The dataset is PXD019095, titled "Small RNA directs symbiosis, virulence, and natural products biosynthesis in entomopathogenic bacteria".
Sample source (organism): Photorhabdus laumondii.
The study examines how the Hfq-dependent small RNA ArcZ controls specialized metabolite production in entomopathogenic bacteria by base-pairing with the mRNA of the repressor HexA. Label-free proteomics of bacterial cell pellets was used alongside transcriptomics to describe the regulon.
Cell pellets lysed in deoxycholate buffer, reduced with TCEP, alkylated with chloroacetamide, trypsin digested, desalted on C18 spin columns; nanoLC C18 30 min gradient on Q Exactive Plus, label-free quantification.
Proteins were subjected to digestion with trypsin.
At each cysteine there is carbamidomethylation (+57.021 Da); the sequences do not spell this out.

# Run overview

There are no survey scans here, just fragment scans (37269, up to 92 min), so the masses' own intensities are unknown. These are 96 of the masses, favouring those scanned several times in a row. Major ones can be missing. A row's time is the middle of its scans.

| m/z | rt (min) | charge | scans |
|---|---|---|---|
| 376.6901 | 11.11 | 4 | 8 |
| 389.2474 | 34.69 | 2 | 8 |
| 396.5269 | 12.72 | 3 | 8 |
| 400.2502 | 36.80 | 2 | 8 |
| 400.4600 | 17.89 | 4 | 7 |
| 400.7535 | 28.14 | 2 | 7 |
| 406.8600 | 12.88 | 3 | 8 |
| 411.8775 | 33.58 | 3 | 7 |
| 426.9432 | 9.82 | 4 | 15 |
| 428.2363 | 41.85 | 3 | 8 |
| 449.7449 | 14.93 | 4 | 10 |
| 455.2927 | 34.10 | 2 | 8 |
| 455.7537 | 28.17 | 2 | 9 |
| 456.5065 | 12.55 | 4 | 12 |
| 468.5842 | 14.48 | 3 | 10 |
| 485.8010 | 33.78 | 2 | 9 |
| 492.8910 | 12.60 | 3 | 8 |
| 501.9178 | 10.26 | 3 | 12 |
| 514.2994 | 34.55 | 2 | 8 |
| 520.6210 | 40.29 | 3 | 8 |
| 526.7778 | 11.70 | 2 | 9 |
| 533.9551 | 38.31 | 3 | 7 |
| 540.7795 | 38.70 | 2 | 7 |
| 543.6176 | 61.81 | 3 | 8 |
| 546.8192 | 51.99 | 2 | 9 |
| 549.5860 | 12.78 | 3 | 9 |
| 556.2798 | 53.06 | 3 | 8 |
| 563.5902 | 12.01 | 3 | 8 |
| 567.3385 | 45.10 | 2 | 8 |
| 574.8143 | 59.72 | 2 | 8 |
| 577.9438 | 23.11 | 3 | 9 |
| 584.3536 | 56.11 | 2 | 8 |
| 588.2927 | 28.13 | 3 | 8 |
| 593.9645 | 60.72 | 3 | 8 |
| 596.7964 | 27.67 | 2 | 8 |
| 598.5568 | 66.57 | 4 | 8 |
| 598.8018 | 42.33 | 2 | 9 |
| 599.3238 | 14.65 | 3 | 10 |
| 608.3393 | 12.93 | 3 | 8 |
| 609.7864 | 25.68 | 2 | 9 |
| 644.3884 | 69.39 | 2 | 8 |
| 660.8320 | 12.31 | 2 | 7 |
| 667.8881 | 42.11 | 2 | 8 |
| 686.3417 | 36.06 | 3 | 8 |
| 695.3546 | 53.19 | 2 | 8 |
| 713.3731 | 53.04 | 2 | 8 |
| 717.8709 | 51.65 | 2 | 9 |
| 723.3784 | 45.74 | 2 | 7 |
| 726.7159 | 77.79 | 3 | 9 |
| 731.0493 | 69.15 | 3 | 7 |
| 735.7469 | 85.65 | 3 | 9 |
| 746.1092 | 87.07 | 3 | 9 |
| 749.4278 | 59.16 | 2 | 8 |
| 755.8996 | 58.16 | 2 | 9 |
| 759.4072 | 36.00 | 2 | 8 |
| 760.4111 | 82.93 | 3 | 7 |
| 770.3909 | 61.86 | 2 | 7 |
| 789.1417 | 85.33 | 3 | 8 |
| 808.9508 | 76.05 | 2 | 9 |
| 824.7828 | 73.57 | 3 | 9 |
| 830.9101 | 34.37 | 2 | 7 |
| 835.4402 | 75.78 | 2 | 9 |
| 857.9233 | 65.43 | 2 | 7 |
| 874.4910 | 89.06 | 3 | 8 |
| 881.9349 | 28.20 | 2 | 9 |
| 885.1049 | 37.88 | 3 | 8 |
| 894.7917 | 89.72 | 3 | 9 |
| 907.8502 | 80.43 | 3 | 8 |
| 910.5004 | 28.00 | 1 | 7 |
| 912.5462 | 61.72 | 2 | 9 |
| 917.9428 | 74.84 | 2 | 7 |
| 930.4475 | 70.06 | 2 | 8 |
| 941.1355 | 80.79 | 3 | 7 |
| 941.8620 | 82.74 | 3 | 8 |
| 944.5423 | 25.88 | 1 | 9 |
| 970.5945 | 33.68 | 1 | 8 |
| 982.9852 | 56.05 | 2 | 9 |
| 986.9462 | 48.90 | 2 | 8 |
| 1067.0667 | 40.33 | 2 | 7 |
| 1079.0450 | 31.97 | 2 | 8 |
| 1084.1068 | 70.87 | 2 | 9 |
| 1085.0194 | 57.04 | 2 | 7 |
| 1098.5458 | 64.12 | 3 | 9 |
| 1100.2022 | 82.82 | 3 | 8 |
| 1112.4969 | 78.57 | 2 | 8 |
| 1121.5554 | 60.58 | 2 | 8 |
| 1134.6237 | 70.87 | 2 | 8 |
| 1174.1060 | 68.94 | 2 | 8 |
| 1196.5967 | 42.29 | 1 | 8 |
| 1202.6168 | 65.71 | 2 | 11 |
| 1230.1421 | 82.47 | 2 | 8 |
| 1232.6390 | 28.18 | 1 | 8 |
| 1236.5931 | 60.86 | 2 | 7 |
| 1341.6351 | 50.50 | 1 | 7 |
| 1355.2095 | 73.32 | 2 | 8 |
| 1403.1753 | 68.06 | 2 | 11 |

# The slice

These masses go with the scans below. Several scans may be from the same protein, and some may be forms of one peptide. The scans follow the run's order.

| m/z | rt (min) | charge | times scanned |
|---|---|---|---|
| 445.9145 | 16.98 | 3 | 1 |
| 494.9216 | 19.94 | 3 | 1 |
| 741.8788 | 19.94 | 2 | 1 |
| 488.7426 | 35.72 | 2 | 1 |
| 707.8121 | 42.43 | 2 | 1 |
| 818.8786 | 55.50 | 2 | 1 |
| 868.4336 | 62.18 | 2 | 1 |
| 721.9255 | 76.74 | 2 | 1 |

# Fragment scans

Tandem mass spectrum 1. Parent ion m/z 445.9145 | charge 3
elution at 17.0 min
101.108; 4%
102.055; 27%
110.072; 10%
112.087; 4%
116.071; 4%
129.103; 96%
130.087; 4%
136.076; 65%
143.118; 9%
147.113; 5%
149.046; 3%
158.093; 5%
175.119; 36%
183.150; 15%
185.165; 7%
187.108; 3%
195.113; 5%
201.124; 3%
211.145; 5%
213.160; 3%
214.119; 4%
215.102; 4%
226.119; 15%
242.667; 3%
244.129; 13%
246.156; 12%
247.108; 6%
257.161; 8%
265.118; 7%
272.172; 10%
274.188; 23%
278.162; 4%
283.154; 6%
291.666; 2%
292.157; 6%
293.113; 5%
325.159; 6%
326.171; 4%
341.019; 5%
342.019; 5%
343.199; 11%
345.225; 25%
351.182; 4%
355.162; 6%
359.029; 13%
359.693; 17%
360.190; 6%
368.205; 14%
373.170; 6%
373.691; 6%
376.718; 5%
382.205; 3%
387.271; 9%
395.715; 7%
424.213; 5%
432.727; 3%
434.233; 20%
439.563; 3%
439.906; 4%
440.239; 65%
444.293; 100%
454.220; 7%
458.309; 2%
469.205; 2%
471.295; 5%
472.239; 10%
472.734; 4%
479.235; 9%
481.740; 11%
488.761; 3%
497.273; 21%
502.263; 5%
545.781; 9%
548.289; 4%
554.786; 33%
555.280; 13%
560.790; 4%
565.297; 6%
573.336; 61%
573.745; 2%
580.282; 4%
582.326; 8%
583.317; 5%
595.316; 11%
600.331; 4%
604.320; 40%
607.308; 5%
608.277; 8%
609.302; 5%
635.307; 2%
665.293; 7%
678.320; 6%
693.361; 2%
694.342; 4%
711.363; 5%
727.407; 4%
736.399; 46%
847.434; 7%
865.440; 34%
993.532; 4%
Rank 1: KVDKEYEGIVR
Confidence: 0.99
Source protein: Phosphate-specific transport system accessory protein PhoU (phoU, A0A6L9JN68)
Assignments:
175.119: y1
274.188: y2
387.271: y3
444.293: y4
573.336: y5
736.399: y6
865.440: y7
993.532: y8
497.273: y8^2+
554.786: y9^2+
604.320: y10^2+
343.199: b3
471.295: b4
600.331: b5
382.205: b6^2+
158.093: y1-17
257.161: y2-17
360.190: y6-17^2+
847.434: y7-18
488.761: y8-17^2+
545.781: y9-18^2+
595.316: y10-18^2+
211.145: b2-17
326.171: b3-17
582.326: b5-18
291.666: b5-18^2+
292.157: b5-17^2+
373.691: b6-17^2+
101.108: a1
439.906: p-18^3+
440.239: p-17^3+
185.165: int IV-28
187.108: int VD-28
213.160: int IV
215.102: int VD
244.129: int DK
265.118: int EY-28
293.113: int EY
355.162: int DKE-18
373.170: int DKE
472.239: int VDKE
102.055: E immonium
112.087: R-17 immonium
136.076: Y immonium
555.280: y9^2+ M+1

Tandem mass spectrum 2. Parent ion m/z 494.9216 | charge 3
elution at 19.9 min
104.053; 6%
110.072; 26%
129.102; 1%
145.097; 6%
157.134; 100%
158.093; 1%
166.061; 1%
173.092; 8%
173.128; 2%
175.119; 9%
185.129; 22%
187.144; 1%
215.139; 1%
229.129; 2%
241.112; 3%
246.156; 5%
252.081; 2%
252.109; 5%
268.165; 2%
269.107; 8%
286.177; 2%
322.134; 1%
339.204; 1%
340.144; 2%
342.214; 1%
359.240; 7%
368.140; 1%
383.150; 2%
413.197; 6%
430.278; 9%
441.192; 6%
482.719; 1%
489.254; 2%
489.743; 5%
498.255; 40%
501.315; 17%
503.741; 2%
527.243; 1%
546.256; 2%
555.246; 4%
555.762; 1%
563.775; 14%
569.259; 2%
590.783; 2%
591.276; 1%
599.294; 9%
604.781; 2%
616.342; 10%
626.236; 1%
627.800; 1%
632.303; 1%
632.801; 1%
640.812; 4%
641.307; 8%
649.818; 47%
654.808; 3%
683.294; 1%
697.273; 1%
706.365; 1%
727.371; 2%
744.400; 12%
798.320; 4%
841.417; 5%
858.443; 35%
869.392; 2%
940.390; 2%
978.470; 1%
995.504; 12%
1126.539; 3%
Rank 1: AITAMHNQDAALAR
Confidence: 0.99
Source protein: Phosphate-specific transport system accessory protein PhoU (phoU, A0A6L9JN68)
Assignments:
175.119: y1
246.156: y2
359.240: y3
430.278: y4
501.315: y5
616.342: y6
744.400: y7
858.443: y8
995.504: y9
498.255: y9^2+
1126.539: y10
563.775: y10^2+
599.294: y11^2+
649.818: y12^2+
706.365: y13^2+
185.129: b2
286.177: b3
527.243: b10^2+
158.093: y1-17
229.129: y2-17
342.214: y3-17
727.371: y7-17
841.417: y8-17
978.470: y9-17
489.743: y9-17^2+
590.783: y11-17^2+
640.812: y12-18^2+
641.307: y12-17^2+
268.165: b3-18
339.204: b4-18
482.719: b9-18^2+
157.134: a2
145.097: int TA-28
173.092: int TA
187.144: int IT-28
215.139: int IT
241.112: int MH-28
252.109: int HN
269.107: int MH
340.144: int AMH
383.150: int MHN
441.192: int TAMH
104.053: M immonium
110.072: H immonium
591.276: y11-17^2+ M+1

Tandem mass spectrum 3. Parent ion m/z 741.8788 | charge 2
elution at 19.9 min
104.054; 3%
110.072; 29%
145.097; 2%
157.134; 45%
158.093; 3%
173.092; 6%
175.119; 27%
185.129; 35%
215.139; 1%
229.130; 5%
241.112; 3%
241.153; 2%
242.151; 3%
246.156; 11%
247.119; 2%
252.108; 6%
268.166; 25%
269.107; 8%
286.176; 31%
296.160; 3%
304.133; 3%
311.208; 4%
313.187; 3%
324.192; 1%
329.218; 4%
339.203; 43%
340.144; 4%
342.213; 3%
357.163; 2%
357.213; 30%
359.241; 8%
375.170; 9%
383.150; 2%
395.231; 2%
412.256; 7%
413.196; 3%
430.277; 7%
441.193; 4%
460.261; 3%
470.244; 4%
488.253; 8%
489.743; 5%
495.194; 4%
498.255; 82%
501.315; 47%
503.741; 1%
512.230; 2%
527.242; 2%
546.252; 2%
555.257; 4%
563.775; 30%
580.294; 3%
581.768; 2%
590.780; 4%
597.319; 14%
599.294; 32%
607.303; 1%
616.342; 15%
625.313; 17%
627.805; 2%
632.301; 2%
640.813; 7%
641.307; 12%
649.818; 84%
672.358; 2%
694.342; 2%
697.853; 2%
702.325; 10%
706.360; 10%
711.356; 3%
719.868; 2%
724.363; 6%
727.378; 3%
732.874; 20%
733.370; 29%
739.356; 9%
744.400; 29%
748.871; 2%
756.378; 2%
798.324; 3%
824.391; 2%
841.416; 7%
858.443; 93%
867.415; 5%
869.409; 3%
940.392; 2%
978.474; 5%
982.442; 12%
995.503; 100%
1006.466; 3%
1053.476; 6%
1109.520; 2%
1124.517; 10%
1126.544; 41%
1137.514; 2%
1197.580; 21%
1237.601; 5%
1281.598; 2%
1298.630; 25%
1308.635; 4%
The same neutral mass as scan 2, in a different charge state and at about the same time. Recurring here: that scan's y8, y9, y9^2+, y10, y10^2+, y11^2+, y12^2+ and y13^2+.
Rank 1: AITAMHNQDAALAR
Confidence: 0.99
Source protein: Phosphate-specific transport system accessory protein PhoU (phoU, A0A6L9JN68)
Assignments:
175.119: y1
246.156: y2
359.241: y3
430.277: y4
501.315: y5
616.342: y6
744.400: y7
858.443: y8
995.503: y9
498.255: y9^2+
1126.544: y10
563.775: y10^2+
1197.580: y11
599.294: y11^2+
1298.630: y12
649.818: y12^2+
706.360: y13^2+
185.129: b2
286.176: b3
357.213: b4
488.253: b5
625.313: b6
739.356: b7
867.415: b8
982.442: b9
1053.476: b10
527.242: b10^2+
1124.517: b11
1237.601: b12
1308.635: b13
158.093: y1-17
229.130: y2-17
342.213: y3-17
727.378: y7-17
841.416: y8-17
978.474: y9-17
489.743: y9-17^2+
1109.520: y10-17
555.257: y10-17^2+
590.780: y11-17^2+
1281.598: y12-17
640.813: y12-18^2+
641.307: y12-17^2+
697.853: y13-17^2+
268.166: b3-18
339.203: b4-18
470.244: b5-18
607.303: b6-18
157.134: a2
329.218: a4
460.261: a5
597.319: a6
711.356: a7
732.874: p-18^2+
733.370: p-17^2+
145.097: int TA-28
173.092: int TA
215.139: int IT
241.112: int MH-28
252.108: int HN
269.107: int MH
304.133: int TAM
340.144: int AMH
383.150: int MHN
441.193: int TAMH
495.194: int HNQD
104.054: M immonium
110.072: H immonium

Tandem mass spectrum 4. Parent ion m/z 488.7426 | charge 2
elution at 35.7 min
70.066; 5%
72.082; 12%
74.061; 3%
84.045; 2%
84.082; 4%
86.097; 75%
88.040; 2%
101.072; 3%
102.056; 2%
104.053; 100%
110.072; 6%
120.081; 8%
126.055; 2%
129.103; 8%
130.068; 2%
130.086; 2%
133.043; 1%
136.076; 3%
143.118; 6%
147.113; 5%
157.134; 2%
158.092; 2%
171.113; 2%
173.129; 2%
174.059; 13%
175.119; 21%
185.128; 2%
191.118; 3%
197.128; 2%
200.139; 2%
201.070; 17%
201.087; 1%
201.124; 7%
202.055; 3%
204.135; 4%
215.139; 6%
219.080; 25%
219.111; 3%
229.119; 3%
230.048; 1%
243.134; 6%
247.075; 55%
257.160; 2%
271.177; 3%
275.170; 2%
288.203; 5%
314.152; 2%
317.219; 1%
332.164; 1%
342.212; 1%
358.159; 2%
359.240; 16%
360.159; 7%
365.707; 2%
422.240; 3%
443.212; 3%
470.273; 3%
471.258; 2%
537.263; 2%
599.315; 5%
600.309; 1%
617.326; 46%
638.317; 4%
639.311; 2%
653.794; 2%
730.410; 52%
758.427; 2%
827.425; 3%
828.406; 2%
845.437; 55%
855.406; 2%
Rank 1: MDLEEAIR
Confidence: 0.99
Source protein: Phosphate-specific transport system accessory protein PhoU (phoU, A0A6L9JN68)
Assignments:
175.119: y1
288.203: y2
359.240: y3
617.326: y5
730.410: y6
365.707: y6^2+
845.437: y7
247.075: b2
360.159: b3
158.092: y1-17
271.177: y2-17
342.212: y3-17
470.273: y4-18
471.258: y4-17
599.315: y5-18
827.425: y7-18
828.406: y7-17
219.080: a2
332.164: a3
157.134: int AI-28
185.128: int AI
201.087: int EA
201.124: int DL-28
215.139: int LE-28
229.119: int DL
243.134: int LE
358.159: int DLE
443.212: int LEEA
84.045: E-18 immonium
86.097: L/I immonium
88.040: D immonium
102.056: E immonium
104.053: M immonium
600.309: y5-18 M+1

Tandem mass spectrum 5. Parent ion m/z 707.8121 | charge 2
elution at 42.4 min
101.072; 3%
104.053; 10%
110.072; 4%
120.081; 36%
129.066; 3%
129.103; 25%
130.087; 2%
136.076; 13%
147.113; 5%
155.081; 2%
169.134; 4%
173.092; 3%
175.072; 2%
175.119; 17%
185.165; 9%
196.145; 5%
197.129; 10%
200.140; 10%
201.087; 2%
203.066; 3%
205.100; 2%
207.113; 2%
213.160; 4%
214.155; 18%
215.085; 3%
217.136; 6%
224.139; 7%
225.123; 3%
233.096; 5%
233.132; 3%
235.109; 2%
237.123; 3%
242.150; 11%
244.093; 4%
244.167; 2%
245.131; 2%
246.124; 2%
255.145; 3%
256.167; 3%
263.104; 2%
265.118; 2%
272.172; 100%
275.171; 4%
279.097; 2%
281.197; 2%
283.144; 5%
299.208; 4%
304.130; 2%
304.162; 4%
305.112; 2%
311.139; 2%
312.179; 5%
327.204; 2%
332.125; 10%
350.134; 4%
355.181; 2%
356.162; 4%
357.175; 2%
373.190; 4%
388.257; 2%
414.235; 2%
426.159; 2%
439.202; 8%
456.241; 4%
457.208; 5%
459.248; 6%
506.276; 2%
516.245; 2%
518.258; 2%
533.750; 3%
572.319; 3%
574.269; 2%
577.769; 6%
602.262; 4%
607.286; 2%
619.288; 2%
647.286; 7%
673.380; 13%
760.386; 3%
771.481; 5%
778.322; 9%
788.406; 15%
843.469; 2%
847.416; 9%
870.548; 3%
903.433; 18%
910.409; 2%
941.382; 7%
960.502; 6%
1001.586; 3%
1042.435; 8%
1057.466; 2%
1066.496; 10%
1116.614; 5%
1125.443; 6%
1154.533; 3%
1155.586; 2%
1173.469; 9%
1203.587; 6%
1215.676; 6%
Rank 1: QLMTYMMEDPR
Confidence: 0.99
Source protein: Phosphate-specific transport system accessory protein PhoU (phoU, A0A6L9JN68)
Assignments:
175.119: y1
272.172: y2
516.245: y4
647.286: y5
778.322: y6
941.382: y7
1042.435: y8
1173.469: y9
242.150: b2
373.190: b3
255.145: y2-17
224.139: b2-18
225.123: b2-17
355.181: b3-18
356.162: b3-17
457.208: b4-17
619.288: b5-18
1125.443: b9-18
101.072: a1
214.155: a2
205.100: int MT-28
215.085: int MT-18
217.136: int LM-28
233.096: int MT
237.123: int TY-28
245.131: int LM
265.118: int TY
104.053: M immonium
136.076: Y immonium

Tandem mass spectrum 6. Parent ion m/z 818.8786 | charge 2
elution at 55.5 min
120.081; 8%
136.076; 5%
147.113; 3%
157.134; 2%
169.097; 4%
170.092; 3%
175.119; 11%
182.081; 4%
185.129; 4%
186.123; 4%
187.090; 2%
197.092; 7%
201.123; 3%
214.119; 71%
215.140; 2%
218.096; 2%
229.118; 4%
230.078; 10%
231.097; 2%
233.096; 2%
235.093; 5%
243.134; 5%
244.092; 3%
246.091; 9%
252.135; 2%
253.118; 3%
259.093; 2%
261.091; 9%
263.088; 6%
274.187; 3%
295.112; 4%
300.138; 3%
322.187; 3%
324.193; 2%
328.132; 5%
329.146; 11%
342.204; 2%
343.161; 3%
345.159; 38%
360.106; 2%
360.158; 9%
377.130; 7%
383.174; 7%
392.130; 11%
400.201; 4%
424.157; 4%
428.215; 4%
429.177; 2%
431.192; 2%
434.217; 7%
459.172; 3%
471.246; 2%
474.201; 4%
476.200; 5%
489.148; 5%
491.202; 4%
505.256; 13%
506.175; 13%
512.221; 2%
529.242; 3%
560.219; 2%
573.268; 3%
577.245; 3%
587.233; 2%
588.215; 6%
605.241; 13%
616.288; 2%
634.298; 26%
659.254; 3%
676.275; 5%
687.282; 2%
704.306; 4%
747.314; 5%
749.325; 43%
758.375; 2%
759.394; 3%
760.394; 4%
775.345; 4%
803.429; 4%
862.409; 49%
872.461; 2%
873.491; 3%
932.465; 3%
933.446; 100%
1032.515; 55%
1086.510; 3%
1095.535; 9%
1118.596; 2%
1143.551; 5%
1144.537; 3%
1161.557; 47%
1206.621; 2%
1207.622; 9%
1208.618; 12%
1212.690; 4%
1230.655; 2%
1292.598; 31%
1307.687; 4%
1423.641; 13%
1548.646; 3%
Rank 1: VNMMEVAIDEACVR
Confidence: 0.99
Source protein: Phosphate-specific transport system accessory protein PhoU (phoU, A0A6L9JN68)
Assignments:
175.119: y1
274.187: y2
434.217: y3
505.256: y4
634.298: y5
749.325: y6
862.409: y7
933.446: y8
1032.515: y9
1161.557: y10
1292.598: y11
1423.641: y12
214.119: b2
345.159: b3
476.200: b4
605.241: b5
704.306: b6
775.345: b7
616.288: y5-18
1143.551: y10-18
1144.537: y10-17
197.092: b2-17
328.132: b3-17
459.172: b4-17
587.233: b5-18
588.215: b5-17
687.282: b6-17
186.123: a2
577.245: a5
157.134: int AI-28
185.129: int AI
201.123: int EV-28
218.096: int NM-28
229.118: int EV
233.096: int ME-28
235.093: int MM-28
246.091: int NM
261.091: int ME
263.088: int MM
360.158: int MEV
377.130: int NMM
392.130: int MME
431.192: int MEVA
491.202: int MMEV
506.175: int NMME

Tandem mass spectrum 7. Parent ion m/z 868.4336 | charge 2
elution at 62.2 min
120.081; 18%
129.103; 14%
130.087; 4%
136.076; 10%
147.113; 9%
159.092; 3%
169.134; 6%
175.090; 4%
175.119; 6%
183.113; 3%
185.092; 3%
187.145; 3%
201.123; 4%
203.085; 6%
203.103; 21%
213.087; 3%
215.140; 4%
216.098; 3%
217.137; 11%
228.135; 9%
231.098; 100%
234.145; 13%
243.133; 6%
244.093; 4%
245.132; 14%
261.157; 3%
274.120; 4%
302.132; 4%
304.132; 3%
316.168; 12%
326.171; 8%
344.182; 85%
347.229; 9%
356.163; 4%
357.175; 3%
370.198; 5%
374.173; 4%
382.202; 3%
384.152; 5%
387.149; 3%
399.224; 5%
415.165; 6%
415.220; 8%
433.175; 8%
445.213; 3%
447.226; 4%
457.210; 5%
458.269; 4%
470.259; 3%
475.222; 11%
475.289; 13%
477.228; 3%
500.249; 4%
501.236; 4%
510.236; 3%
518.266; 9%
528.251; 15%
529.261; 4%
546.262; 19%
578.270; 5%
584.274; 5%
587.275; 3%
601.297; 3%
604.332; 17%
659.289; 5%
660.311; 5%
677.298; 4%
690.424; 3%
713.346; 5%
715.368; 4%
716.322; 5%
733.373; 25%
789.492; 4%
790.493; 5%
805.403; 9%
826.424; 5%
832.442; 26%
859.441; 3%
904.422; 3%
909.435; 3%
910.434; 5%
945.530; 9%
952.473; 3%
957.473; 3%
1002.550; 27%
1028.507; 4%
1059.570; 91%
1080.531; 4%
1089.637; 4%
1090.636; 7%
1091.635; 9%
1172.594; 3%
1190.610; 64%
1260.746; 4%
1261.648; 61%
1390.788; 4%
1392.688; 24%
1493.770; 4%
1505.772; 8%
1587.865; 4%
Rank 1: TELMAMGGLVEEQLSK
Confidence: 0.99
Source protein: Phosphate-specific transport system accessory protein PhoU (phoU, A0A6L9JN68)
Assignments:
147.113: y1
234.145: y2
347.229: y3
475.289: y4
604.332: y5
733.373: y6
832.442: y7
945.530: y8
1002.550: y9
1059.570: y10
1190.610: y11
1261.648: y12
1392.688: y13
1505.772: y14
231.098: b2
344.182: b3
475.222: b4
546.262: b5
677.298: b6
904.422: b9
129.103: y1-18
130.087: y1-17
715.368: y6-18
1172.594: y11-18
213.087: b2-18
326.171: b3-18
457.210: b4-18
528.251: b5-18
659.289: b6-18
203.103: a2
447.226: a4
518.266: a5
175.090: int MA-28
183.113: int LS-18
201.123: int LS
203.085: int MA
215.140: int EL-28
217.137: int LM-28
228.135: int GGL
243.133: int EL
245.132: int LM
316.168: int LMA
356.163: int ELM-18
374.173: int ELM
387.149: int EEQ
399.224: int GLVE
445.213: int ELMA
529.261: b5-18 M+1

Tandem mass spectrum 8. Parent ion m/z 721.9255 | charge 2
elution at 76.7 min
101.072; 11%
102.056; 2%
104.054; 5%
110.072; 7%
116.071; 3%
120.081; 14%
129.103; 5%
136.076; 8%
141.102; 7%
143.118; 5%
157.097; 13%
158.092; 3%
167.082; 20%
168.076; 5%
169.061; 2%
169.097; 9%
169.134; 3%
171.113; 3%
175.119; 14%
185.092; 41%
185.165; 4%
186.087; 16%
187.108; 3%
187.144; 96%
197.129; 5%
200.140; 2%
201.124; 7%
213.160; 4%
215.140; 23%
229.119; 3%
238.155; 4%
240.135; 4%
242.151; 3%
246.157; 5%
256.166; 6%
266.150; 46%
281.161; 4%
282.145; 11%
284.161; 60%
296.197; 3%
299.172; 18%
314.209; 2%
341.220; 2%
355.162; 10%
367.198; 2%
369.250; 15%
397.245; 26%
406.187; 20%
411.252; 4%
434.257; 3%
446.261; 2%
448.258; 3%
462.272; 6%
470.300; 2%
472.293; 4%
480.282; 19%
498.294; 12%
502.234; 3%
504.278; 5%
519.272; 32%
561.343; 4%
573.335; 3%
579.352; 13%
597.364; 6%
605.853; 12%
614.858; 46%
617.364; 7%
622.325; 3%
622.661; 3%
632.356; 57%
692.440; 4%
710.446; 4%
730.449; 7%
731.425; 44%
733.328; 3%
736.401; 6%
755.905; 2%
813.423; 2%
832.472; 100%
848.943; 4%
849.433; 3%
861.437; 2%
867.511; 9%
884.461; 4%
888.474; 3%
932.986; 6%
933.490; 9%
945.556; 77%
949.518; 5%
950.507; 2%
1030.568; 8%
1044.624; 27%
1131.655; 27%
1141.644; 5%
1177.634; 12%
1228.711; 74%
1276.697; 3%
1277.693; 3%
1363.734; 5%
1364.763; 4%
Rank 1: TIPSVLTVLLCAR
Confidence: 0.99
Source protein: Phosphate-specific transport system accessory protein PhoU (phoU, A0A6L9JN68)
Assignments:
175.119: y1
246.157: y2
406.187: y3
519.272: y4
632.356: y5
731.425: y6
832.472: y7
945.556: y8
1044.624: y9
1131.655: y10
1228.711: y11
614.858: y11^2+
215.140: b2
498.294: b5
158.092: y1-17
605.853: y11-18^2+
197.129: b2-18
480.282: b5-18
187.144: a2
470.300: a5
157.097: int PS-28
167.082: int PS-18
169.097: int SV-18
185.092: int PS
185.165: int VL-28
187.108: int SV
201.124: int TV
213.160: int VL
266.150: int PSV-18
284.161: int PSV
296.197: int VLT-18
314.209: int VLT
397.245: int IPSV
597.364: int PSVLTV
Looks chimeric with: QGLPAADFSVFYHLLSIER, 3+, precursor 721.71. Ions: b2 186.087, b3 299.172, y4 504.278, y5 617.364, y6 730.449, y7 867.511, y8 1030.568, y9 1177.634, y10 1276.697, y11 1363.734

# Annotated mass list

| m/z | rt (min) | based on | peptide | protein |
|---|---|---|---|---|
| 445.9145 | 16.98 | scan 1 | KVDKEYEGIVR | phoU |
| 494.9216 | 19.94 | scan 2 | AITAMHNQDAALAR | phoU |
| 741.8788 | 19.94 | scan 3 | AITAMHNQDAALAR | phoU |
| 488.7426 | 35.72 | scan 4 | MDLEEAIR | phoU |
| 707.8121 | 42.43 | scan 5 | QLMTYMMEDPR | phoU |
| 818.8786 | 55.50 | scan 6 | VNMMEVAIDEACVR | phoU |
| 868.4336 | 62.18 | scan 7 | TELMAMGGLVEEQLSK | phoU |
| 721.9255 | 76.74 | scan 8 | TIPSVLTVLLCAR | phoU |

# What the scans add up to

- Scans 1, 2, 3, 4, 5, 6, 7 and 8: 7 peptides of Phosphate-specific transport system accessory protein PhoU (phoU, A0A6L9JN68). These scans cover residues 23-52, 61-74, 149-156 and 163-197 of its 239 residues.